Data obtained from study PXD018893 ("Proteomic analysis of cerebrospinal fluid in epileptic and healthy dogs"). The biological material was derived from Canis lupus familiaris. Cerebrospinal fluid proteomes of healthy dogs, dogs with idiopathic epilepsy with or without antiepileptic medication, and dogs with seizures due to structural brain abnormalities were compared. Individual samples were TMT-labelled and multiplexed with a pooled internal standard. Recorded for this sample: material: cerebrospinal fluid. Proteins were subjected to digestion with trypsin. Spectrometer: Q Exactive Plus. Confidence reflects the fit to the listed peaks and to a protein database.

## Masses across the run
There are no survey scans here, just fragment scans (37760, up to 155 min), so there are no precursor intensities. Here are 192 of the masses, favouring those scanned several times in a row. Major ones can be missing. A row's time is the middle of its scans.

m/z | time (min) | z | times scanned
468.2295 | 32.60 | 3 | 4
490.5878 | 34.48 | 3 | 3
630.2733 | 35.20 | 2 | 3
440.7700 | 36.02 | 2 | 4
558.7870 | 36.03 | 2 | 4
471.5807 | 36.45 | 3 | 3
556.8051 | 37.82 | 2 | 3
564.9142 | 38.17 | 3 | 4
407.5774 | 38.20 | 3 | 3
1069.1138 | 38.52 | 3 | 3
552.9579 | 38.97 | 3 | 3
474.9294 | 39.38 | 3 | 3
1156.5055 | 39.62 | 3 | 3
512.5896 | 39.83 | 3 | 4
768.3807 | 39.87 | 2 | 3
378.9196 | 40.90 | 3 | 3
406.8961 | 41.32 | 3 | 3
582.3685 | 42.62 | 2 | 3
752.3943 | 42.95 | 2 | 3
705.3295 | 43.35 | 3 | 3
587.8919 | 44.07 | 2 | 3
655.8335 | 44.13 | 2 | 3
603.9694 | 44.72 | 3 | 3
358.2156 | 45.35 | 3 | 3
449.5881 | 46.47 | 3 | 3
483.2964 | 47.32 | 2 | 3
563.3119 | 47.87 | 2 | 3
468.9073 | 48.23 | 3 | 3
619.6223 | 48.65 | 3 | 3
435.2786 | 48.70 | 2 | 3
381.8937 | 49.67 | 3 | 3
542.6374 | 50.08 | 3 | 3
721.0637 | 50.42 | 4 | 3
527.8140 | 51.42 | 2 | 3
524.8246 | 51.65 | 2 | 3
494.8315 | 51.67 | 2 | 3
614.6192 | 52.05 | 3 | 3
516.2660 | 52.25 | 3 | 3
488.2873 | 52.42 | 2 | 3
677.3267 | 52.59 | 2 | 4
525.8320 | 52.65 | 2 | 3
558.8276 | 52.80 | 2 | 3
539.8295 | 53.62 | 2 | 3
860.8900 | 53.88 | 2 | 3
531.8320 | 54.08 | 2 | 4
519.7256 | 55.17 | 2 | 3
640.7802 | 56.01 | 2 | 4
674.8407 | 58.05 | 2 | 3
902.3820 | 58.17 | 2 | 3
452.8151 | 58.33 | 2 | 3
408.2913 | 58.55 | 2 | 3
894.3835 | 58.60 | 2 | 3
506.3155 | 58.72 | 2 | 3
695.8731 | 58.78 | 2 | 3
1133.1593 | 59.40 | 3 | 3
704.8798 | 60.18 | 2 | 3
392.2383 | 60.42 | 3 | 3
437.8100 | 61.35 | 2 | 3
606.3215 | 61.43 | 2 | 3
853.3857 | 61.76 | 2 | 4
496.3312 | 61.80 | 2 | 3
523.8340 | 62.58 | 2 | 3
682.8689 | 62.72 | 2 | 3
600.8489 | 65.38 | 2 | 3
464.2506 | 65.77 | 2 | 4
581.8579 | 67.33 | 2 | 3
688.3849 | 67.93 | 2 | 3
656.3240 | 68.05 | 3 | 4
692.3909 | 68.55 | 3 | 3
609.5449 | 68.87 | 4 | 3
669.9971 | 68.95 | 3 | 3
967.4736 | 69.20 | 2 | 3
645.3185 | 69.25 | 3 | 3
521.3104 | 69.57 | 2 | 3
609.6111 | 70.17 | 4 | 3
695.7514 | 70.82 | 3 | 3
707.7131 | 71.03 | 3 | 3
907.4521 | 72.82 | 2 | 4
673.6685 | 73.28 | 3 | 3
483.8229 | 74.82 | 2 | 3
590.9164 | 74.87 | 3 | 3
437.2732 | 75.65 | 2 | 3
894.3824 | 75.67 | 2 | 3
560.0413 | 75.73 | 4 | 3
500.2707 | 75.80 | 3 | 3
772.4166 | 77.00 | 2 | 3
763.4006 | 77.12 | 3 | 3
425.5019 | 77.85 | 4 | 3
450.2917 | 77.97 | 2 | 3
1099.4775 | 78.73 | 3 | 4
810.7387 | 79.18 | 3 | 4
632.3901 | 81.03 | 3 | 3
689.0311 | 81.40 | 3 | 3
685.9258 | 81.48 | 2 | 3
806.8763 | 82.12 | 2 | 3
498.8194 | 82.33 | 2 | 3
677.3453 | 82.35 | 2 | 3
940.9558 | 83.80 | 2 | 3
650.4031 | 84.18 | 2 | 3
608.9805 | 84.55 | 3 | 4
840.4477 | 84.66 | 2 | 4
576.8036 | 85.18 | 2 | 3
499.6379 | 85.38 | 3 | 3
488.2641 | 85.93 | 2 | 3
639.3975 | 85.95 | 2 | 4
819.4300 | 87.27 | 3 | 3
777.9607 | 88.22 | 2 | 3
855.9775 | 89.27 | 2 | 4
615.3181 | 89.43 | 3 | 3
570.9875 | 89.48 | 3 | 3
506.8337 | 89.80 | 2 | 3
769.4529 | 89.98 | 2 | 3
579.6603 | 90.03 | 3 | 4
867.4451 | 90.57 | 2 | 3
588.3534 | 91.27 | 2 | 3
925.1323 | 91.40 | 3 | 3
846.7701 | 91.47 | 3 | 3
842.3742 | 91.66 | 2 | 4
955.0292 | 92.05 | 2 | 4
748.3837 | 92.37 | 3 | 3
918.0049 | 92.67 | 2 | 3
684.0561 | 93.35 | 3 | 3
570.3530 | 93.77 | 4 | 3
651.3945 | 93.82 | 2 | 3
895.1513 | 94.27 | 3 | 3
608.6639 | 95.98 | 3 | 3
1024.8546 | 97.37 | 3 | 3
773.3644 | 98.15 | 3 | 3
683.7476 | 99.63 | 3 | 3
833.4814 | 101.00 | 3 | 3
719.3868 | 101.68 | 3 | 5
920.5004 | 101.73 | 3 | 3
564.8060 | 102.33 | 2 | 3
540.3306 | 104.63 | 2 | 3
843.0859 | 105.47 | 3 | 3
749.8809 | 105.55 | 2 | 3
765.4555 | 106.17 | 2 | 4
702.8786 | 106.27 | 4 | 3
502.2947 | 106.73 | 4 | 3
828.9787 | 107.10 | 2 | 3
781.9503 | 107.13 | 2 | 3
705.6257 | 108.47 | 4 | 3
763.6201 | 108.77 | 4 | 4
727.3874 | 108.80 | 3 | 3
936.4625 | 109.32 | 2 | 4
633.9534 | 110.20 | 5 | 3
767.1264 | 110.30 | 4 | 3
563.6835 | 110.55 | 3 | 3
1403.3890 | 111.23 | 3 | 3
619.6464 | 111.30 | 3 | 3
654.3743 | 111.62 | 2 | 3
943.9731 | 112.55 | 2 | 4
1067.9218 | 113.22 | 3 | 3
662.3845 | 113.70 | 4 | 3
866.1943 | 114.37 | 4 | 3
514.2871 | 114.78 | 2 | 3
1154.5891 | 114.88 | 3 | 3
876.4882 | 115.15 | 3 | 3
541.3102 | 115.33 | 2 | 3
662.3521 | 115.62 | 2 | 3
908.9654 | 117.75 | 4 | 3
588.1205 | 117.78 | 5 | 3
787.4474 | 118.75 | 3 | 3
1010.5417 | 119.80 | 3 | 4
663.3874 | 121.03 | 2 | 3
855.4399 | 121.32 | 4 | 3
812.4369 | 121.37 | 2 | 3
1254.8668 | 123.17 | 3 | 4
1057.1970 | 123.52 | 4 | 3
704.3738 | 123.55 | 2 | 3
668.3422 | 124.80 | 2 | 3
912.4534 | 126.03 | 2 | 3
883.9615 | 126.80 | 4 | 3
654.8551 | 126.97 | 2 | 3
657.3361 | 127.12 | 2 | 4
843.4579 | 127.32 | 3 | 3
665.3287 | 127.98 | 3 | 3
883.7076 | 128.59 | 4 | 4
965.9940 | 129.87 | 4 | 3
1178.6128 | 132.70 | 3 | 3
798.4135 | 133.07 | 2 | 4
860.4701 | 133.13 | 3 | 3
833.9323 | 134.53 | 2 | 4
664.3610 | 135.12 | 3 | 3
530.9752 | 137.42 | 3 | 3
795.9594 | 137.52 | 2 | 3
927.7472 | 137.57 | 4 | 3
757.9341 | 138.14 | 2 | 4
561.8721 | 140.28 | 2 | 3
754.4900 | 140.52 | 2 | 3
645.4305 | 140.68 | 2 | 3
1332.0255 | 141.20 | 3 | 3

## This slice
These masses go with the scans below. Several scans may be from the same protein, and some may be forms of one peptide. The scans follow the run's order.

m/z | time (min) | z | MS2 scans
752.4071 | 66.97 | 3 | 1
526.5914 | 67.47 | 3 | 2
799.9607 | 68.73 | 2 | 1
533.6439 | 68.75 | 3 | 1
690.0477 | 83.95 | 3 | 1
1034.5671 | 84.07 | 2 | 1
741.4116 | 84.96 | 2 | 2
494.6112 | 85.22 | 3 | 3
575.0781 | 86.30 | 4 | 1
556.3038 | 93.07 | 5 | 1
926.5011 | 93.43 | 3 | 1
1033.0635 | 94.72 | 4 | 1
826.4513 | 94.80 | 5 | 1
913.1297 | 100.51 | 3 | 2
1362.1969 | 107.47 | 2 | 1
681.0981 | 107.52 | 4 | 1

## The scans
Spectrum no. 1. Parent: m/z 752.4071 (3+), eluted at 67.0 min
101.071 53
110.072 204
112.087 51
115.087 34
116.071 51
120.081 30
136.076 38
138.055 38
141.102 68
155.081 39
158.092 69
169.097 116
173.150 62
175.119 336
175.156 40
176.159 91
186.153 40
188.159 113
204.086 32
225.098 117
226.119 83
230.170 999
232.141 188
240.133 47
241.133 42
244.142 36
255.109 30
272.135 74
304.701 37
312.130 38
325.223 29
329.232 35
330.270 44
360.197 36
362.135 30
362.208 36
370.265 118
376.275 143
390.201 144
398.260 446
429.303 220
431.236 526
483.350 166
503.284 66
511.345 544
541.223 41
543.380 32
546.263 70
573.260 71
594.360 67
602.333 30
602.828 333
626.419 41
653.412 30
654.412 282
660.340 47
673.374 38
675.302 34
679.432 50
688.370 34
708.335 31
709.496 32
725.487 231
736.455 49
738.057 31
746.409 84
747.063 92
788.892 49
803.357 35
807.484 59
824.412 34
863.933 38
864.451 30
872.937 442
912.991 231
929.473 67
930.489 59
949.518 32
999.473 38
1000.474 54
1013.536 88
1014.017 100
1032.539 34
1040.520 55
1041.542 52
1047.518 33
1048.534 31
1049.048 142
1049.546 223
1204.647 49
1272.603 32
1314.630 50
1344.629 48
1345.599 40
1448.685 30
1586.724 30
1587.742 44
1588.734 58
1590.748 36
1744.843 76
Ranked matches:
#1 [TMT6plex]-PALPAGAEDTAK[TMT6plex]EDAANR, 99%
Source protein: Gelsolin (GSN, A0A8P0N6J4)
Assigned peaks: [(175.119, "y1"), (360.197, "y3"), (431.236, "y4"), (546.263, "y5"), (675.302, "y6"), (1204.647, "y9"), (602.828, "y9(2+)"), (660.340, "y10(2+)"), (788.892, "y13(2+)"), (824.412, "y14(2+)"), (872.937, "y15(2+)"), (929.473, "y16(2+)"), (398.260, "b2"), (511.345, "b3"), (679.432, "b5"), (736.455, "b6"), (807.484, "b7"), (912.991, "b14(2+)"), (158.092, "y1-17"), (272.135, "y2-17"), (863.933, "y15-18(2+)"), (1032.539, "b17-17(2+)"), (370.265, "a2"), (483.350, "a3"), (746.409, "prec-18(3+)"), (141.102, "int. PA-28"), (169.097, "int. PA"), (226.119, "int. PAG"), (429.303, "int. AK[TMT6plex]"), (541.223, "int. PAGAED"), (602.333, "int. K[TMT6plex]ED"), (673.374, "int. AK[TMT6plex]ED"), (112.087, "immonium R-17"), (230.170, "cleaved tag")]

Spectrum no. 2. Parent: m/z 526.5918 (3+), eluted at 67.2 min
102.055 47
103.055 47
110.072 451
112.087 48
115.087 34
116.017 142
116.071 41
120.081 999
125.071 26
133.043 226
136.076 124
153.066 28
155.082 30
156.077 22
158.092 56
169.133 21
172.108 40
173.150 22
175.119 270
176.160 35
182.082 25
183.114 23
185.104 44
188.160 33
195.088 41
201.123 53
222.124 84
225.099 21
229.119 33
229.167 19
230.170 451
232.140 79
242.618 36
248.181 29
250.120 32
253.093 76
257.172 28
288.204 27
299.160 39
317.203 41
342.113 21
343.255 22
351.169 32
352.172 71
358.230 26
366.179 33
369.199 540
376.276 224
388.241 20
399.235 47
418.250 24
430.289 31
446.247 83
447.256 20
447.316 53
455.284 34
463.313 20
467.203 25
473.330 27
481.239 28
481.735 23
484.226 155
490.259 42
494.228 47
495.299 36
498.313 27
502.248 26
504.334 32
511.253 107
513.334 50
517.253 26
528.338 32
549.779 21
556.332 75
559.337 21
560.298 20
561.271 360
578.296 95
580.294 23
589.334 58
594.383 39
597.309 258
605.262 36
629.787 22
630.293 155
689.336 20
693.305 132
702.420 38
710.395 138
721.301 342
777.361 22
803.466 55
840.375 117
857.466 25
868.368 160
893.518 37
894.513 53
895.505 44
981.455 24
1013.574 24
Ranked matches:
#1 [TMT6plex]-SEDC[Carbamidomethyl]FILDHGR, 99%
Source protein: Gelsolin (GSN, A0A8P0N6J4)
Assigned peaks: [(175.119, "y1"), (232.140, "y2"), (369.199, "y3"), (185.104, "y3(2+)"), (484.226, "y4"), (242.618, "y4(2+)"), (597.309, "y5"), (299.160, "y5(2+)"), (710.395, "y6"), (857.466, "y7"), (317.203, "b1"), (446.247, "b2"), (561.271, "b3"), (721.301, "b4"), (868.368, "b5"), (981.455, "b6"), (158.092, "y1-17"), (352.172, "y3-17"), (467.203, "y4-17"), (418.250, "a2"), (693.305, "a4"), (840.375, "a5"), (195.088, "int. HG"), (201.123, "int. LD-28"), (225.099, "int. DH-28"), (229.119, "int. LD"), (253.093, "int. DH"), (366.179, "int. LDH"), (102.055, "immonium E"), (110.072, "immonium H"), (112.087, "immonium R-17"), (120.081, "immonium F"), (133.043, "immonium C(cam)"), (230.170, "cleaved tag")]

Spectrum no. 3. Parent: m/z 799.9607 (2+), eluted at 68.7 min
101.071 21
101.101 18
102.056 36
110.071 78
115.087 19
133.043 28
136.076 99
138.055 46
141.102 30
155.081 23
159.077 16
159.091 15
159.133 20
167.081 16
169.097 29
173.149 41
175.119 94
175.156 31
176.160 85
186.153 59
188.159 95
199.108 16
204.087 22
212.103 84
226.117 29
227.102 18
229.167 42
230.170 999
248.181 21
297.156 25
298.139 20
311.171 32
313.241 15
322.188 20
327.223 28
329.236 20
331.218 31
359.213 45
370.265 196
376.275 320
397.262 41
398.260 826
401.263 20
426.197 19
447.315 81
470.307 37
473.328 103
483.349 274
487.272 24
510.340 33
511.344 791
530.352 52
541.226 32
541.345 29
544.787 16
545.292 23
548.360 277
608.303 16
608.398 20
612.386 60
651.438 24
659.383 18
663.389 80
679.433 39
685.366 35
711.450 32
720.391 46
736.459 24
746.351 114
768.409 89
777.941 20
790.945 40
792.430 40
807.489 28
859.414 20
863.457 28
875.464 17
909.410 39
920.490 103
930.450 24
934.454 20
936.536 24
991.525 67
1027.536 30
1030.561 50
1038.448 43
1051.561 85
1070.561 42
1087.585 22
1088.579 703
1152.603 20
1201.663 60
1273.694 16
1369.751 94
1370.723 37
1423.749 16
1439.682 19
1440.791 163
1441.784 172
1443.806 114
Relative to scan 1, this peptide measures about 656.29 Da lighter. Shared peaks include that scan's b2, b3, b5, b6 and b7. Shifted by that mass, divided by the ion's charge: scan 1's y9 to 548.360 (y3 here), y15(2+) to 544.787 (y9(2+) here).
Ranked matches:
#1 [TMT6plex]-PALPAGAEDTAK[TMT6plex], 99%
Source protein: Gelsolin (GSN, A0A8P0N6J4)
Assigned peaks: [(376.275, "y1"), (447.315, "y2"), (548.360, "y3"), (663.389, "y4"), (792.430, "y5"), (920.490, "y7"), (991.525, "y8"), (1088.579, "y9"), (544.787, "y9(2+)"), (1201.663, "y10"), (327.223, "b1"), (398.260, "b2"), (511.344, "b3"), (608.398, "b4"), (679.433, "b5"), (736.459, "b6"), (807.489, "b7"), (936.536, "b8"), (1051.561, "b9"), (1152.603, "b10"), (530.352, "y3-18"), (1070.561, "y9-18"), (370.265, "a2"), (483.349, "a3"), (651.438, "a5"), (141.102, "int. PA-28"), (169.097, "int. PA"), (226.117, "int. PAG"), (297.156, "int. PAGA"), (426.197, "int. PAGAE"), (541.226, "int. PAGAED"), (102.056, "immonium E"), (230.170, "cleaved tag")]

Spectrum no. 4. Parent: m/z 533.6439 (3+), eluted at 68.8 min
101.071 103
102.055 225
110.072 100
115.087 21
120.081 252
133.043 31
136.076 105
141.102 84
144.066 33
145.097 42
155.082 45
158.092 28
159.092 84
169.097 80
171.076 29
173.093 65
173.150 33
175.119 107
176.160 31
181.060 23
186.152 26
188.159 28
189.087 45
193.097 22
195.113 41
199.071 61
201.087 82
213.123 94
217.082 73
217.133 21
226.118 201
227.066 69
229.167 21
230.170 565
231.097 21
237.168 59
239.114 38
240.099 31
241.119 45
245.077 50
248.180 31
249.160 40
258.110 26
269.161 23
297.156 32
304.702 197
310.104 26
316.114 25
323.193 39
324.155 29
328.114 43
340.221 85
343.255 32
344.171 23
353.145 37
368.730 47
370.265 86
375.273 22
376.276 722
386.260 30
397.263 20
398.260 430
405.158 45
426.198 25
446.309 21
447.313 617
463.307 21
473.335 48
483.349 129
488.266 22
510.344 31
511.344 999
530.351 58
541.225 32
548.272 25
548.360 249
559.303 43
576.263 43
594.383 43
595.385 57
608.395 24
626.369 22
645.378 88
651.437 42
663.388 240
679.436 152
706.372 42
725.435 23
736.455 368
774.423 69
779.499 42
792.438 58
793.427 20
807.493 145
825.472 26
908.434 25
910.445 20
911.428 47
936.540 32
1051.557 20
The same neutral mass as scan 3, at another charge and at about the same time. Recurring here: scan 3's b7, b8, b9, y1, y2, y3, y4 and y5.
Ranked matches:
#1 [TMT6plex]-PALPAGAEDTAK[TMT6plex], 99%
Source protein: Gelsolin (GSN, A0A8P0N6J4)
Assigned peaks: [(376.276, "y1"), (447.313, "y2"), (548.360, "y3"), (663.388, "y4"), (792.438, "y5"), (398.260, "b2"), (511.344, "b3"), (608.395, "b4"), (679.436, "b5"), (736.455, "b6"), (807.493, "b7"), (936.540, "b8"), (1051.557, "b9"), (530.351, "y3-18"), (645.378, "y4-18"), (323.193, "y4-18(2+)"), (774.423, "y5-18"), (370.265, "a2"), (483.349, "a3"), (651.437, "a5"), (779.499, "a7"), (141.102, "int. PA-28"), (145.097, "int. TA-28"), (155.082, "int. TA-18"), (169.097, "int. PA"), (173.093, "int. TA"), (189.087, "int. DT-28"), (199.071, "int. DT-18"), (201.087, "int. AE"), (217.082, "int. DT"), (226.118, "int. PAG"), (227.066, "int. ED-18"), (240.099, "int. GAE-18"), (245.077, "int. ED"), (258.110, "int. GAE"), (297.156, "int. PAGA"), (316.114, "int. AED"), (426.198, "int. PAGAE"), (541.225, "int. PAGAED"), (102.055, "immonium E"), (230.170, "cleaved tag")]

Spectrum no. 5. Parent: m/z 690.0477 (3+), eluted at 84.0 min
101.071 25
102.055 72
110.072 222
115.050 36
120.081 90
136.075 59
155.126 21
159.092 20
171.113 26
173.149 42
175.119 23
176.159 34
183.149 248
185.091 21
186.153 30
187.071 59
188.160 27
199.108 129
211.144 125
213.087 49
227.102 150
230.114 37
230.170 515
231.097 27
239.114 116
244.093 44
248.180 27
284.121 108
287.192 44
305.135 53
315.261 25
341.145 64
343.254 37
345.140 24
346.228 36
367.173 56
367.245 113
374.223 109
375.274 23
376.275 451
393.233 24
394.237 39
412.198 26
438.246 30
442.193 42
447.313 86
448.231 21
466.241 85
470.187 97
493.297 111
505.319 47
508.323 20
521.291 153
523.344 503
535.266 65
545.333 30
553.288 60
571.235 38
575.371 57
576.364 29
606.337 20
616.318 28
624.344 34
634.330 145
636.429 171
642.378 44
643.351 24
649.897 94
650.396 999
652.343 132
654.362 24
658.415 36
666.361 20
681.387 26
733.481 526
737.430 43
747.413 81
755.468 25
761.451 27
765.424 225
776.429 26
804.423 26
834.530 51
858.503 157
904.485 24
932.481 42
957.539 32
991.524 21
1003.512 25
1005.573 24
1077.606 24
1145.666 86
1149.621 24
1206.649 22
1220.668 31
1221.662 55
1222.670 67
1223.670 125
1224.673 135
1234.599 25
Ranked matches:
#1 HTQVSVLPEGGETPLFK[TMT6plex], 99%
Source protein: Gelsolin (GSN, A0A8P0N6J4)
Assigned peaks: [(376.275, "y1"), (523.344, "y2"), (636.429, "y3"), (733.481, "y4"), (367.245, "y4(2+)"), (834.530, "y5"), (1077.606, "y8"), (1206.649, "y9"), (239.114, "b2"), (367.173, "b3"), (466.241, "b4"), (652.343, "b6"), (765.424, "b7"), (991.524, "b9"), (553.288, "b11(2+)"), (1234.599, "b12"), (643.351, "y10-18(2+)"), (448.231, "b4-18"), (535.266, "b5-18"), (634.330, "b6-18"), (747.413, "b7-18"), (438.246, "a4"), (624.344, "a6"), (737.430, "a7"), (244.093, "int. EGG"), (284.121, "int. PEG"), (341.145, "int. PEGG"), (345.140, "int. GGET"), (470.187, "int. PEGGE"), (571.235, "int. PEGGET"), (101.071, "immonium Q"), (102.055, "immonium E"), (110.072, "immonium H"), (120.081, "immonium F"), (230.170, "cleaved tag")]

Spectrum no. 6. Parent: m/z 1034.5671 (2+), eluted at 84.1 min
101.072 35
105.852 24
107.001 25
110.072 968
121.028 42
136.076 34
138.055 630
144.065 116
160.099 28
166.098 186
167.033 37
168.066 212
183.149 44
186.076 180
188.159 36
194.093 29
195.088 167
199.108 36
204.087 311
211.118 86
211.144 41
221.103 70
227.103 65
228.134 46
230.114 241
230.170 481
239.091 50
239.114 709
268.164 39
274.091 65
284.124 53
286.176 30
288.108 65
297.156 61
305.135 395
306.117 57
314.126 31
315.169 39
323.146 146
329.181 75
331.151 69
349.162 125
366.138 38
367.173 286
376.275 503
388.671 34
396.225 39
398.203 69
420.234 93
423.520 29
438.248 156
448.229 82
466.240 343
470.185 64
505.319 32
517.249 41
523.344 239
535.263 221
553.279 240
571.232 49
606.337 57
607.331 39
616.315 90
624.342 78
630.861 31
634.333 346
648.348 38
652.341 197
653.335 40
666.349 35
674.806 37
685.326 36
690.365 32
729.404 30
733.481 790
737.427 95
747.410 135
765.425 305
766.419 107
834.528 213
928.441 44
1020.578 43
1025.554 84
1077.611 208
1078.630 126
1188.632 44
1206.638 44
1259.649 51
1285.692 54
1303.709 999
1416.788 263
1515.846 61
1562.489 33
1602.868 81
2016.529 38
The same neutral mass as scan 5, at another charge and at about the same time. Recurring here: that scan's b4, b6, b7, y1, y2, y4, y5 and y8.
Ranked matches:
#1 HTQVSVLPEGGETPLFK[TMT6plex], 99%
Source protein: Gelsolin (GSN, A0A8P0N6J4)
Assigned peaks: [(376.275, "y1"), (523.344, "y2"), (733.481, "y4"), (834.528, "y5"), (1077.611, "y8"), (1303.709, "y10"), (1416.788, "y11"), (239.114, "b2"), (367.173, "b3"), (466.240, "b4"), (652.341, "b6"), (765.425, "b7"), (1285.692, "y10-18"), (221.103, "b2-18"), (349.162, "b3-18"), (448.229, "b4-18"), (535.263, "b5-18"), (634.333, "b6-18"), (747.410, "b7-18"), (211.118, "a2"), (438.248, "a4"), (624.342, "a6"), (737.427, "a7"), (1025.554, "prec-18(2+)"), (183.149, "int. LP-28"), (199.108, "int. TP"), (211.144, "int. LP"), (227.103, "int. PE"), (228.134, "int. QV"), (230.114, "int. TQ"), (268.164, "int. VSV-18"), (284.124, "int. PEG"), (286.176, "int. VSV"), (297.156, "int. QVS-18"), (315.169, "int. QVS"), (329.181, "int. TQV"), (470.185, "int. PEGGE"), (571.232, "int. PEGGET"), (101.072, "immonium Q"), (110.072, "immonium H"), (230.170, "cleaved tag")]

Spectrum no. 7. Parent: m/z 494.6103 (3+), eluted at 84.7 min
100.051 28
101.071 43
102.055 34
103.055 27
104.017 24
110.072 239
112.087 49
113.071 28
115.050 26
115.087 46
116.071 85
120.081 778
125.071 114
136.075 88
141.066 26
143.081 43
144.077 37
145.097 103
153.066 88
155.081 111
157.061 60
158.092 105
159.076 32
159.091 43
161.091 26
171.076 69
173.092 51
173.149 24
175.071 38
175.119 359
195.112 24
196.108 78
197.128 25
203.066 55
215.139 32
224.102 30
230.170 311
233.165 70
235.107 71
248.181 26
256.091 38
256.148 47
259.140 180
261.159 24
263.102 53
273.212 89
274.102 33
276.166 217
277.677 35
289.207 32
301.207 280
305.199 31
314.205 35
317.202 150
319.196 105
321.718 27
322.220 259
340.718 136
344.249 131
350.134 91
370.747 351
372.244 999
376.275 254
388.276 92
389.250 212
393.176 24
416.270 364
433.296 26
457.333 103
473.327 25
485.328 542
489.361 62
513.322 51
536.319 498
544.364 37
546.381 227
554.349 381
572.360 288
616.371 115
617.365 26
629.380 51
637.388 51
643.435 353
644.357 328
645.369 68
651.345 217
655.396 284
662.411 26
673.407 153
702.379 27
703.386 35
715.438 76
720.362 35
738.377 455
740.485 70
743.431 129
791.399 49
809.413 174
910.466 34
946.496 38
Ranked matches:
#1 [TMT6plex]-AALSTASDFITR, 99%
Source protein: Gelsolin (GSN, A0A8P0N6J4)
Assigned peaks: [(175.119, "y1"), (276.166, "y2"), (389.250, "y3"), (536.319, "y4"), (651.345, "y5"), (738.377, "y6"), (809.413, "y7"), (910.466, "y8"), (301.207, "b1"), (372.244, "b2"), (485.328, "b3"), (572.360, "b4"), (673.407, "b5"), (946.496, "b8"), (158.092, "y1-17"), (259.140, "y2-17"), (720.362, "y6-18"), (791.399, "y7-18"), (554.349, "b4-18"), (655.396, "b5-18"), (273.212, "a1"), (344.249, "a2"), (457.333, "a3"), (544.364, "a4"), (141.066, "int. AS-18"), (145.097, "int. TA-28"), (155.081, "int. TA-18"), (159.076, "int. AS"), (173.092, "int. TA"), (175.071, "int. SD-28"), (197.128, "int. IT-18"), (203.066, "int. SD"), (215.139, "int. IT"), (233.165, "int. FI-28"), (235.107, "int. DF-28"), (256.091, "int. ASD-18"), (261.159, "int. FI"), (263.102, "int. DF"), (274.102, "int. ASD"), (350.134, "int. SDF"), (112.087, "immonium R-17"), (120.081, "immonium F"), (230.170, "cleaved tag")]

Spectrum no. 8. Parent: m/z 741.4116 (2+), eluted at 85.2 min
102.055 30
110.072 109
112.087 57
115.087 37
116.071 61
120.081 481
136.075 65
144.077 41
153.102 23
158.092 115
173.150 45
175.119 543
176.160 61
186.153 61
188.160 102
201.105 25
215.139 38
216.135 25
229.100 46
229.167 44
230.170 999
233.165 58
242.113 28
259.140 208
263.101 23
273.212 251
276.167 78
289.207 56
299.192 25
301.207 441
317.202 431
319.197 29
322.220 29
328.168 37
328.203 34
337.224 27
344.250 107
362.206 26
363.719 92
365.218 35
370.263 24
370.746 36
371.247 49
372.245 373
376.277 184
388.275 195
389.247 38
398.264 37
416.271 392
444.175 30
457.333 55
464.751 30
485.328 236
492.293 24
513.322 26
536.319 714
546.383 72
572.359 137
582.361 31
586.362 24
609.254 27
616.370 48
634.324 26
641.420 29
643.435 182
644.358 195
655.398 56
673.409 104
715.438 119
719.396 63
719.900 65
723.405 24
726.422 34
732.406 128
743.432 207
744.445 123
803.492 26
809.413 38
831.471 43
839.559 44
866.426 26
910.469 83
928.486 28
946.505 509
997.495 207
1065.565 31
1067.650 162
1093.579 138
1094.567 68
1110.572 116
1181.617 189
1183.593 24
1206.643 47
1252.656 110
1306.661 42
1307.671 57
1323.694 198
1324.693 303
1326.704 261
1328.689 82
Same neutral mass as scan 7, in a different charge state. The peaks in common include that scan's b5, b8, y1, y2, y3, y4, y7 and y8.
Ranked matches:
#1 [TMT6plex]-AALSTASDFITR, 99%
Source protein: Gelsolin (GSN, A0A8P0N6J4)
Assigned peaks: [(175.119, "y1"), (276.167, "y2"), (389.247, "y3"), (536.319, "y4"), (809.413, "y7"), (910.469, "y8"), (997.495, "y9"), (1110.572, "y10"), (1181.617, "y11"), (301.207, "b1"), (372.245, "b2"), (485.328, "b3"), (572.359, "b4"), (673.409, "b5"), (744.445, "b6"), (831.471, "b7"), (946.505, "b8"), (1093.579, "b9"), (1206.643, "b10"), (158.092, "y1-17"), (259.140, "y2-17"), (371.247, "y3-18"), (634.324, "y5-17"), (655.398, "b5-18"), (726.422, "b6-18"), (928.486, "b8-18"), (273.212, "a1"), (344.250, "a2"), (457.333, "a3"), (732.406, "prec-18(2+)"), (215.139, "int. IT"), (263.101, "int. DF"), (362.206, "int. FIT"), (112.087, "immonium R-17"), (120.081, "immonium F"), (230.170, "cleaved tag")]

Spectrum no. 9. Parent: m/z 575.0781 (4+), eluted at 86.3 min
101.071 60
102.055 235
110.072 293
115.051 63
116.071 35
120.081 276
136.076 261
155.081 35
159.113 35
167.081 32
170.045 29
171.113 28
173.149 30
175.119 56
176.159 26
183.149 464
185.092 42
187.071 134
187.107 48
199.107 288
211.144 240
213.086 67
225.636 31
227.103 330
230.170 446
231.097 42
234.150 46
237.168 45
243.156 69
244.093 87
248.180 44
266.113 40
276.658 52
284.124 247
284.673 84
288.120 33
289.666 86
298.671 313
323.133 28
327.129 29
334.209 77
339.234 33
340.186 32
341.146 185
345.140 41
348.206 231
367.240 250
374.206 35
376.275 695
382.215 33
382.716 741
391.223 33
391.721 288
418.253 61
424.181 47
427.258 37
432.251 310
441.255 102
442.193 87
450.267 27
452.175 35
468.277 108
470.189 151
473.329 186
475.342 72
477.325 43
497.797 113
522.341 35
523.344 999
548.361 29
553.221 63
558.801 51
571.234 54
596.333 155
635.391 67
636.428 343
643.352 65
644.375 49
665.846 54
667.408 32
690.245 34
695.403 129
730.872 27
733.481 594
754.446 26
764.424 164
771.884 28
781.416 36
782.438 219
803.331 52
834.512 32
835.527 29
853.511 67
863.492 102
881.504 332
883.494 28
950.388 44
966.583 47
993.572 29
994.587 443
Compared with scan 5, this peptide measures about 229.16 Da heavier. Recurring here: scan 5's y1, y2, y3, y4 and y4(2+). Shifted by that mass: that scan's b2 to 468.277, b3 to 596.333, b4 to 695.403, b6 to 881.504, b7 to 994.587.
Ranked matches:
#1 [TMT6plex]-HTQVSVLPEGGETPLFK[TMT6plex], 99%
Source protein: Gelsolin (GSN, A0A8P0N6J4)
Assigned peaks: [(376.275, "y1"), (523.344, "y2"), (636.428, "y3"), (733.481, "y4"), (367.240, "y4(2+)"), (468.277, "b2"), (596.333, "b3"), (298.671, "b3(2+)"), (695.403, "b4"), (348.206, "b4(2+)"), (782.438, "b5"), (391.721, "b5(2+)"), (881.504, "b6"), (441.255, "b6(2+)"), (994.587, "b7"), (497.797, "b7(2+)"), (643.352, "y10-18(2+)"), (450.267, "b2-18"), (225.636, "b2-18(2+)"), (289.666, "b3-18(2+)"), (764.424, "b5-18"), (382.716, "b5-18(2+)"), (863.492, "b6-18"), (432.251, "b6-18(2+)"), (339.234, "a1"), (667.408, "a4"), (754.446, "a5"), (853.511, "a6"), (115.051, "int. GG"), (159.113, "int. VS-28"), (171.113, "int. TP-28"), (183.149, "int. LP-28"), (187.071, "int. EG"), (187.107, "int. VS"), (199.107, "int. TP"), (211.144, "int. LP"), (213.086, "int. ET-18"), (227.103, "int. PE"), (231.097, "int. ET"), (244.093, "int. EGG"), (266.113, "int. PEG-18"), (284.124, "int. PEG"), (288.120, "int. GET"), (340.186, "int. LPE"), (341.146, "int. PEGG"), (345.140, "int. GGET"), (470.189, "int. PEGGE"), (571.234, "int. PEGGET"), (101.071, "immonium Q"), (102.055, "immonium E"), (110.072, "immonium H"), (120.081, "immonium F"), (230.170, "cleaved tag")]

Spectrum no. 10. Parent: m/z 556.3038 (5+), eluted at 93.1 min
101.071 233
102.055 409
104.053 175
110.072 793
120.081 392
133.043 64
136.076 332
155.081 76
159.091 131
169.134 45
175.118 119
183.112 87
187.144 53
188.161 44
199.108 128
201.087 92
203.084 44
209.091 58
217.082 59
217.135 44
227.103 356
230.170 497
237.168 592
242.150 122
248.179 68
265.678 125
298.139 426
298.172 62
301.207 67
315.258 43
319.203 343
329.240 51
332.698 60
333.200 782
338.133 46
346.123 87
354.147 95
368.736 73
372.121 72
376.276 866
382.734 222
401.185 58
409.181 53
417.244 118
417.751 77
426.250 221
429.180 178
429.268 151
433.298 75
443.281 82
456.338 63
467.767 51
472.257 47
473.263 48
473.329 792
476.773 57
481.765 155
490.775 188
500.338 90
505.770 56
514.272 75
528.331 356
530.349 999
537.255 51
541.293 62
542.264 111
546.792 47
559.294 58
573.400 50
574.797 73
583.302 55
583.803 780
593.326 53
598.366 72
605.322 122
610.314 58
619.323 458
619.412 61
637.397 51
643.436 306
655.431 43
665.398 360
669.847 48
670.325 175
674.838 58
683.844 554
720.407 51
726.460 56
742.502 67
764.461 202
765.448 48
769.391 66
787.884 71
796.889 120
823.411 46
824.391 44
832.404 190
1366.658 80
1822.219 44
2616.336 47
Ranked matches:
#1 [TMT6plex]-AQVHVSEEGAEPEAMLQVLGPK[TMT6plex], 99%
Source protein: Gelsolin (GSN, A0A8P0N6J4)
Assigned peaks: [(376.276, "y1"), (473.329, "y2"), (237.168, "y2(2+)"), (530.349, "y3"), (265.678, "y3(2+)"), (643.436, "y4"), (742.502, "y5"), (301.207, "b1"), (429.268, "b2"), (528.331, "b3"), (665.398, "b4"), (333.200, "b4(2+)"), (764.461, "b5"), (382.734, "b5(2+)"), (426.250, "b6(2+)"), (490.775, "b7(2+)"), (583.803, "b9(2+)"), (619.323, "b10(2+)"), (683.844, "b11(2+)"), (796.889, "b13(2+)"), (832.404, "b14(2+)"), (417.244, "b6-18(2+)"), (481.765, "b7-18(2+)"), (574.797, "b9-18(2+)"), (610.314, "b10-18(2+)"), (674.838, "b11-18(2+)"), (787.884, "b13-18(2+)"), (823.411, "b14-18(2+)"), (500.338, "a3"), (637.397, "a4"), (155.081, "int. GP"), (199.108, "int. EP-28"), (201.087, "int. AE"), (203.084, "int. AM"), (209.091, "int. EP-18"), (217.082, "int. SE"), (227.103, "int. EP"), (242.150, "int. LQ"), (298.139, "int. AEP"), (346.123, "int. SEE"), (429.180, "int. PEAM"), (472.257, "int. MLQV"), (542.264, "int. PEAML"), (670.325, "int. PEAMLQ"), (101.071, "immonium Q"), (102.055, "immonium E"), (104.053, "immonium M"), (110.072, "immonium H"), (230.170, "cleaved tag")]

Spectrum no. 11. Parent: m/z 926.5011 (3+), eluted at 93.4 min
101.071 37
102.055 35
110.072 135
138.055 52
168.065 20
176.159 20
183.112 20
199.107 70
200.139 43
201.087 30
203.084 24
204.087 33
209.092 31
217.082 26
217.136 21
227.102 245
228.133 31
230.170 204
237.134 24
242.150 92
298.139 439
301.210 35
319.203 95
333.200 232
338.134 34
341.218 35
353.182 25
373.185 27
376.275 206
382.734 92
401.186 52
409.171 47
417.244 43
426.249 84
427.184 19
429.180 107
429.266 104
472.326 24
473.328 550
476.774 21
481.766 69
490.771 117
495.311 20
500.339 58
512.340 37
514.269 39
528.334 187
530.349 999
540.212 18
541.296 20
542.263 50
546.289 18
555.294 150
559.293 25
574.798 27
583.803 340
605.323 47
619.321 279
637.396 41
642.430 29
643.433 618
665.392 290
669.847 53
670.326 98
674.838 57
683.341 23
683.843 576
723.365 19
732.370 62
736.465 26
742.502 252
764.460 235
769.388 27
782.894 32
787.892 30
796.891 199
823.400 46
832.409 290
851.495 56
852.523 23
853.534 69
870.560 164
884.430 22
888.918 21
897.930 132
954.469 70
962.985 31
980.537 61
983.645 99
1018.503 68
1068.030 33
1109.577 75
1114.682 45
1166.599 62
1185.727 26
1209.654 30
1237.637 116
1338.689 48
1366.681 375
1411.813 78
Same neutral mass as scan 10, at another charge and at about the same time. Shared peaks include that scan's b11(2+), b13(2+), b14(2+), y1, y2, y3, y4 and y5.
Ranked matches:
#1 [TMT6plex]-AQVHVSEEGAEPEAMLQVLGPK[TMT6plex], 99%
Source protein: Gelsolin (GSN, A0A8P0N6J4)
Assigned peaks: [(376.275, "y1"), (473.328, "y2"), (530.349, "y3"), (643.433, "y4"), (742.502, "y5"), (870.560, "y6"), (983.645, "y7"), (1114.682, "y8"), (1185.727, "y9"), (1411.813, "y11"), (301.210, "b1"), (429.266, "b2"), (528.334, "b3"), (665.392, "b4"), (333.200, "b4(2+)"), (764.460, "b5"), (382.734, "b5(2+)"), (851.495, "b6"), (426.249, "b6(2+)"), (980.537, "b7"), (490.771, "b7(2+)"), (1109.577, "b8"), (555.294, "b8(2+)"), (1166.599, "b9"), (583.803, "b9(2+)"), (1237.637, "b10"), (619.321, "b10(2+)"), (1366.681, "b11"), (683.843, "b11(2+)"), (732.370, "b12(2+)"), (796.891, "b13(2+)"), (832.409, "b14(2+)"), (897.930, "b15(2+)"), (954.469, "b16(2+)"), (1018.503, "b17(2+)"), (1068.030, "b18(2+)"), (512.340, "y3-18"), (853.534, "y6-17"), (417.244, "b6-18(2+)"), (481.766, "b7-18(2+)"), (546.289, "b8-18(2+)"), (574.798, "b9-18(2+)"), (674.838, "b11-18(2+)"), (723.365, "b12-18(2+)"), (787.892, "b13-18(2+)"), (823.400, "b14-18(2+)"), (888.918, "b15-18(2+)"), (500.339, "a3"), (637.396, "a4"), (736.465, "a5"), (1338.689, "a11"), (199.107, "int. EP-28"), (200.139, "int. QV-28"), (201.087, "int. AE"), (203.084, "int. AM"), (209.092, "int. EP-18"), (217.082, "int. SE"), (227.102, "int. EP"), (228.133, "int. QV"), (237.134, "int. VH"), (242.150, "int. LQ"), (298.139, "int. AEP"), (341.218, "int. LQV"), (427.184, "int. AEPE"), (429.180, "int. PEAM"), (542.263, "int. PEAML"), (670.326, "int. PEAMLQ"), (101.071, "immonium Q"), (102.055, "immonium E"), (110.072, "immonium H"), (230.170, "cleaved tag")]

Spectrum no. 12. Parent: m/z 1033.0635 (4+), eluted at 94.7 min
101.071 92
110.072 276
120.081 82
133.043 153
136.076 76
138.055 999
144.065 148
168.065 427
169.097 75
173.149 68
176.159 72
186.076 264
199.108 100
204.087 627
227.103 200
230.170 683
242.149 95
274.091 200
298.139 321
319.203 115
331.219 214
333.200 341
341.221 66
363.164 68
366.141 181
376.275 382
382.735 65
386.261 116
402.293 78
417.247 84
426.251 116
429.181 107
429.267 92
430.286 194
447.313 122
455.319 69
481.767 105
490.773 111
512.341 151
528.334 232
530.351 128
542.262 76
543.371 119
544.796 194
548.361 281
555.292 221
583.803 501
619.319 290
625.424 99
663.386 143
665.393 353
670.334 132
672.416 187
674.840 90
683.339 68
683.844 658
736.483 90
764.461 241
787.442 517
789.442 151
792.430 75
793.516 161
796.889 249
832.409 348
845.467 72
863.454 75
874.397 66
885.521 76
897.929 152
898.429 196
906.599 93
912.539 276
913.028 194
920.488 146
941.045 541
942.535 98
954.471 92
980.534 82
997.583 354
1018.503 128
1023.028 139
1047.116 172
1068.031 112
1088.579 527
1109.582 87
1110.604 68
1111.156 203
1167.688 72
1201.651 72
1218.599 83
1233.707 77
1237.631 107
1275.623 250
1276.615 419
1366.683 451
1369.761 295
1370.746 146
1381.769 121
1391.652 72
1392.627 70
Ranked matches:
#1 [TMT6plex]-AQVHVSEEGAEPEAMLQVLGPK[TMT6plex]PALPAGAEDTAK[TMT6plex] at M+1, 99%
Source protein: Gelsolin (GSN, A0A8P0N6J4)
Assigned peaks: [(376.275, "y1"), (447.313, "y2"), (548.361, "y3"), (663.386, "y4"), (792.430, "y5"), (920.488, "y7"), (1088.579, "y9"), (544.796, "y9(2+)"), (1201.651, "y10"), (1369.761, "y12"), (912.539, "y14(2+)"), (941.045, "y15(2+)"), (997.583, "y16(2+)"), (1047.116, "y17(2+)"), (1111.156, "y18(2+)"), (1167.688, "y19(2+)"), (1381.769, "y23(2+)"), (429.267, "b2"), (528.334, "b3"), (665.393, "b4"), (333.200, "b4(2+)"), (764.461, "b5"), (382.735, "b5(2+)"), (426.251, "b6(2+)"), (980.534, "b7"), (490.773, "b7(2+)"), (1109.582, "b8"), (555.292, "b8(2+)"), (583.803, "b9(2+)"), (1237.631, "b10"), (619.319, "b10(2+)"), (1366.683, "b11"), (683.844, "b11(2+)"), (796.889, "b13(2+)"), (832.409, "b14(2+)"), (897.929, "b15(2+)"), (954.471, "b16(2+)"), (1018.503, "b17(2+)"), (1068.031, "b18(2+)"), (430.286, "y2-17"), (530.351, "y3-18"), (845.467, "y6-18"), (417.247, "b6-18(2+)"), (481.767, "b7-18(2+)"), (674.840, "b11-18(2+)"), (169.097, "int. PA"), (199.108, "int. EP-28"), (227.103, "int. EP"), (242.149, "int. LQ"), (298.139, "int. AEP"), (429.181, "int. PEAM"), (455.319, "int. PK[TMT6plex]"), (512.341, "int. GPK[TMT6plex]"), (542.262, "int. PEAML"), (625.424, "int. LGPK[TMT6plex]"), (101.071, "immonium Q"), (110.072, "immonium H"), (230.170, "cleaved tag"), (898.429, "b15(2+)+i")]

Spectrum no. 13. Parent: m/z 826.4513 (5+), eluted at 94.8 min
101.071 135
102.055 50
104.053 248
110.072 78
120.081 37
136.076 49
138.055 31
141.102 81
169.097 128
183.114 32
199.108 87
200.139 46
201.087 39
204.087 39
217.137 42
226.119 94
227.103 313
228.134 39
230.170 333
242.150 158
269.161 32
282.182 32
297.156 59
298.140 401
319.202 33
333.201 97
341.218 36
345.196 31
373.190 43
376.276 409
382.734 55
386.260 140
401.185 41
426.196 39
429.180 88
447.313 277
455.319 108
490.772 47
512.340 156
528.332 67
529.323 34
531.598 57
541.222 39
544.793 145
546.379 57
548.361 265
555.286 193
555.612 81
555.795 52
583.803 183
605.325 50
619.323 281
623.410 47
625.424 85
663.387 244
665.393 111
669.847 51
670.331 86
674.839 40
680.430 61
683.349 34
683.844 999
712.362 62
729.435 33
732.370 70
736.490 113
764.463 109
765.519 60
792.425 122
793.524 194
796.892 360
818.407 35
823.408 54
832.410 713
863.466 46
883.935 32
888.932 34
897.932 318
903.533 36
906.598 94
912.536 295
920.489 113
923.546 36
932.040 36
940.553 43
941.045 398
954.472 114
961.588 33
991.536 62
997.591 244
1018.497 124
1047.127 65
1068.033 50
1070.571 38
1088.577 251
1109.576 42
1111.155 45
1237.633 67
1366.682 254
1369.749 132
Relative to scan 10, this peptide measures about 1350.74 Da heavier. Recurring here: that scan's b5(2+), b7(2+), b9(2+), b10(2+), b11(2+), b13(2+), b14(2+) and y1. Shifted by that mass, divided by the ion's charge: scan 10's y2(2+) to 912.536 (y14(2+) here), y3(2+) to 941.045 (y15(2+) here).
Ranked matches:
#1 [TMT6plex]-AQVHVSEEGAEPEAMLQVLGPK[TMT6plex]PALPAGAEDTAK[TMT6plex], 99%
Source protein: Gelsolin (GSN, A0A8P0N6J4)
Assigned peaks: [(376.276, "y1"), (447.313, "y2"), (548.361, "y3"), (663.387, "y4"), (792.425, "y5"), (863.466, "y6"), (920.489, "y7"), (991.536, "y8"), (1088.577, "y9"), (544.793, "y9(2+)"), (1369.749, "y12"), (912.536, "y14(2+)"), (941.045, "y15(2+)"), (997.591, "y16(2+)"), (1047.127, "y17(2+)"), (1111.155, "y18(2+)"), (528.332, "b3"), (665.393, "b4"), (333.201, "b4(2+)"), (764.463, "b5"), (382.734, "b5(2+)"), (490.772, "b7(2+)"), (1109.576, "b8"), (555.286, "b8(2+)"), (583.803, "b9(2+)"), (1237.633, "b10"), (619.323, "b10(2+)"), (1366.682, "b11"), (683.844, "b11(2+)"), (732.370, "b12(2+)"), (796.892, "b13(2+)"), (832.410, "b14(2+)"), (897.932, "b15(2+)"), (954.472, "b16(2+)"), (1018.497, "b17(2+)"), (1068.033, "b18(2+)"), (1070.571, "y9-18"), (903.533, "y14-18(2+)"), (932.040, "y15-18(2+)"), (674.839, "b11-18(2+)"), (823.408, "b14-18(2+)"), (888.932, "b15-18(2+)"), (141.102, "int. PA-28"), (169.097, "int. PA"), (199.108, "int. EP-28"), (200.139, "int. QV-28"), (201.087, "int. AE"), (226.119, "int. PAG"), (227.103, "int. EP"), (228.134, "int. QV"), (242.150, "int. LQ"), (282.182, "int. PAL"), (297.156, "int. PAGA"), (298.140, "int. AEP"), (341.218, "int. LQV"), (373.190, "int. MLQ"), (426.196, "int. PAGAE"), (429.180, "int. PEAM"), (455.319, "int. PK[TMT6plex]"), (512.340, "int. GPK[TMT6plex]"), (541.222, "int. PAGAED"), (623.410, "int. PK[TMT6plex]PA"), (625.424, "int. LGPK[TMT6plex]"), (736.490, "int. PK[TMT6plex]PAL"), (101.071, "immonium Q"), (102.055, "immonium E"), (104.053, "immonium M"), (110.072, "immonium H"), (230.170, "cleaved tag")]

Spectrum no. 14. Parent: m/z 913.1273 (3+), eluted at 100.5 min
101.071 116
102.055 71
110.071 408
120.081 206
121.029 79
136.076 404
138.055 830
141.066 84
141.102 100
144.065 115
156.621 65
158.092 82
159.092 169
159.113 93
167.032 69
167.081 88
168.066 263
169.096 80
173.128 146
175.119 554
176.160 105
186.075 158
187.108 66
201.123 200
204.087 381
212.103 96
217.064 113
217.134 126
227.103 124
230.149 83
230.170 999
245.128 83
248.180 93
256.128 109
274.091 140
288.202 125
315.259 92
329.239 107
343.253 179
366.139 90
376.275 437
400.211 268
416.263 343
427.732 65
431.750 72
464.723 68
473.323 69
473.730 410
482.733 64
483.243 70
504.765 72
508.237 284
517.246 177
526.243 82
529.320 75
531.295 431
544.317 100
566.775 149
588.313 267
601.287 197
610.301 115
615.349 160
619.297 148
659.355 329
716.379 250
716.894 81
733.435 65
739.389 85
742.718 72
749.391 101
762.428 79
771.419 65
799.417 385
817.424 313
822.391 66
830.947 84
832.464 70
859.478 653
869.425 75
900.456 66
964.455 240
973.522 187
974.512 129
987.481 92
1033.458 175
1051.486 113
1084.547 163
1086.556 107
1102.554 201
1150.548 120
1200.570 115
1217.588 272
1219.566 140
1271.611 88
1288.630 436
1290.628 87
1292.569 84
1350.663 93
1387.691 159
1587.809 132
Ranked matches:
#1 [TMT6plex]-VSN[Deamidated]GAGTM[Oxidation]SVSLVADENPFAQGALR, 98%
Source protein: Gelsolin (GSN, A0A8P0N6J4)
Assigned peaks: [(175.119, "y1"), (288.202, "y2"), (544.317, "y5"), (615.349, "y6"), (762.428, "y7"), (859.478, "y8"), (973.522, "y9"), (1102.554, "y10"), (1217.588, "y11"), (1288.630, "y12"), (1387.691, "y13"), (1587.809, "y15"), (329.239, "b1"), (416.263, "b2"), (531.295, "b3"), (588.313, "b4"), (659.355, "b5"), (716.379, "b6"), (817.424, "b7"), (964.455, "b8"), (1051.486, "b9"), (1150.548, "b10"), (1350.663, "b12"), (158.092, "y1-17"), (1084.547, "y10-18"), (1200.570, "y11-17"), (1271.611, "y12-17"), (799.417, "b7-18"), (900.456, "b8-64"), (1086.556, "b10-64"), (1219.566, "b11-18"), (101.071, "immonium Q"), (102.055, "immonium E"), (120.081, "immonium F"), (230.170, "cleaved tag")]

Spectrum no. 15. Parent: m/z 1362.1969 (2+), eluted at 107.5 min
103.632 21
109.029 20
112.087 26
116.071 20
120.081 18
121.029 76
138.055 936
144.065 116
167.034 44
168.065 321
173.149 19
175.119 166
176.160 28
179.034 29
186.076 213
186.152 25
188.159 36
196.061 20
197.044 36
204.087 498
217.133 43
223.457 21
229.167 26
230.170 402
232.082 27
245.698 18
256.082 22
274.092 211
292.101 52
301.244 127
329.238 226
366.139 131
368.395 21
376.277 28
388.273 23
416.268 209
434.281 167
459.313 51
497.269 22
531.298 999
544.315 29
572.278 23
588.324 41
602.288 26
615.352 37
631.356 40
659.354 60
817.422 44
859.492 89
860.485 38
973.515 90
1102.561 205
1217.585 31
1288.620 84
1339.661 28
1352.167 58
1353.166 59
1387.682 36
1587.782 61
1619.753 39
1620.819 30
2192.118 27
Ranked matches:
#1 [TMT6plex]-VSN[Deamidated]GAGTMSVSLVADENPFAQGALR at M+2, 90%
Source protein: Gelsolin (GSN, A0A8P0N6J4)
Assigned peaks: [(175.119, "y1"), (544.315, "y5"), (615.352, "y6"), (859.492, "y8"), (973.515, "y9"), (1102.561, "y10"), (1217.585, "y11"), (1288.620, "y12"), (1387.682, "y13"), (1587.782, "y15"), (329.238, "b1"), (416.268, "b2"), (531.298, "b3"), (588.324, "b4"), (659.354, "b5"), (817.422, "b7"), (301.244, "a1"), (388.273, "a2"), (631.356, "a5"), (1352.167, "prec-18(2+)"), (572.278, "int. PFAQGA"), (112.087, "immonium R-17"), (120.081, "immonium F"), (230.170, "cleaved tag")]

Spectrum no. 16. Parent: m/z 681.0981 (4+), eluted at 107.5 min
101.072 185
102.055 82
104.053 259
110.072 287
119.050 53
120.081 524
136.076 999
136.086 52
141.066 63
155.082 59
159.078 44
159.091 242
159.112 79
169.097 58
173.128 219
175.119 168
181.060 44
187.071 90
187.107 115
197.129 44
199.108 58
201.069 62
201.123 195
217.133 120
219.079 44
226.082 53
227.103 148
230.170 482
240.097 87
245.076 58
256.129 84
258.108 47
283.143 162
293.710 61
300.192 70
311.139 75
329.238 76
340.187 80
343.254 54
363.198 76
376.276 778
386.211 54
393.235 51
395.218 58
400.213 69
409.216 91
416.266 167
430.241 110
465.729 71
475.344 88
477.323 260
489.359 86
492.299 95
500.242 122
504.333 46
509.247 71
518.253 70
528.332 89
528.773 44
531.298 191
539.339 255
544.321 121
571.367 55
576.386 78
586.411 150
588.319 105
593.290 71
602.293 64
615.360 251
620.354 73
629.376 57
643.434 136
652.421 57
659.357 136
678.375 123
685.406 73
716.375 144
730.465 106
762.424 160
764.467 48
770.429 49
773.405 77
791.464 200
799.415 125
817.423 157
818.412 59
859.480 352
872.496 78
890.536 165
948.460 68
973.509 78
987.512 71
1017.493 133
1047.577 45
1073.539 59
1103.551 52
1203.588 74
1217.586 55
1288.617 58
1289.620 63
Relative to scan 14, the neutral mass is about 16.00 Da lighter. The peaks in common include scan 14's y1, y5, y6, y7, y8, y9, y11 and y12. Moved by the same mass: scan 14's b8 to 948.460.
Ranked matches:
#1 [TMT6plex]-VSN[Deamidated]GAGTMSVSLVADENPFAQGALR, 98%
Source protein: Gelsolin (GSN, A0A8P0N6J4)
Assigned peaks: [(175.119, "y1"), (544.321, "y5"), (615.360, "y6"), (762.424, "y7"), (859.480, "y8"), (430.241, "y8(2+)"), (973.509, "y9"), (1217.586, "y11"), (1288.617, "y12"), (329.238, "b1"), (416.266, "b2"), (531.298, "b3"), (588.319, "b4"), (659.357, "b5"), (716.375, "b6"), (817.423, "b7"), (948.460, "b8"), (799.415, "b7-18"), (1017.493, "b9-18"), (1203.588, "b11-18"), (300.192, "int. VSL"), (101.072, "immonium Q"), (102.055, "immonium E"), (104.053, "immonium M"), (120.081, "immonium F"), (230.170, "cleaved tag"), (1289.620, "y12+i")]

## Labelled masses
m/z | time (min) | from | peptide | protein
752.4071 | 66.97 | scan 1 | [TMT6plex]-PALPAGAEDTAK[TMT6plex]EDAANR | GSN
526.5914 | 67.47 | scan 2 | [TMT6plex]-SEDC[Carbamidomethyl]FILDHGR | GSN
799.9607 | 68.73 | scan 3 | [TMT6plex]-PALPAGAEDTAK[TMT6plex] | GSN
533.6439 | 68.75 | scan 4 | [TMT6plex]-PALPAGAEDTAK[TMT6plex] | GSN
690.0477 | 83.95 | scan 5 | HTQVSVLPEGGETPLFK[TMT6plex] | GSN
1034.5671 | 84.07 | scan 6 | HTQVSVLPEGGETPLFK[TMT6plex] | GSN
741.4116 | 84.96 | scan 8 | [TMT6plex]-AALSTASDFITR | GSN
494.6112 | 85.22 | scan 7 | [TMT6plex]-AALSTASDFITR | GSN
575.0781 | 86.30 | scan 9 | [TMT6plex]-HTQVSVLPEGGETPLFK[TMT6plex] | GSN
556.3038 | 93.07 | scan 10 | [TMT6plex]-AQVHVSEEGAEPEAMLQVLGPK[TMT6plex] | GSN
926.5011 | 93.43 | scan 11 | [TMT6plex]-AQVHVSEEGAEPEAMLQVLGPK[TMT6plex] | GSN
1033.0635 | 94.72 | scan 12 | [TMT6plex]-AQVHVSEEGAEPEAMLQVLGPK[TMT6plex]PALPAGAEDTAK[TMT6plex] at M+1 | GSN
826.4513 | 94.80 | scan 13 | [TMT6plex]-AQVHVSEEGAEPEAMLQVLGPK[TMT6plex]PALPAGAEDTAK[TMT6plex] | GSN
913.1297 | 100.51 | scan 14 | [TMT6plex]-VSN[Deamidated]GAGTM[Oxidation]SVSLVADENPFAQGALR | GSN
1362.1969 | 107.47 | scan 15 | [TMT6plex]-VSN[Deamidated]GAGTMSVSLVADENPFAQGALR at M+2 | GSN
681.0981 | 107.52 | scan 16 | [TMT6plex]-VSN[Deamidated]GAGTMSVSLVADENPFAQGALR | GSN

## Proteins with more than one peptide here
- Scans 1, 2, 3, 4, 5, 6, 7, 8, 9, 10, 11, 12, 13, 14, 15 and 16: 8 peptides of Gelsolin (GSN, A0A8P0N6J4). These scans cover residues 253-292, 300-335, 354-365 and 371-387 of its 779 residues.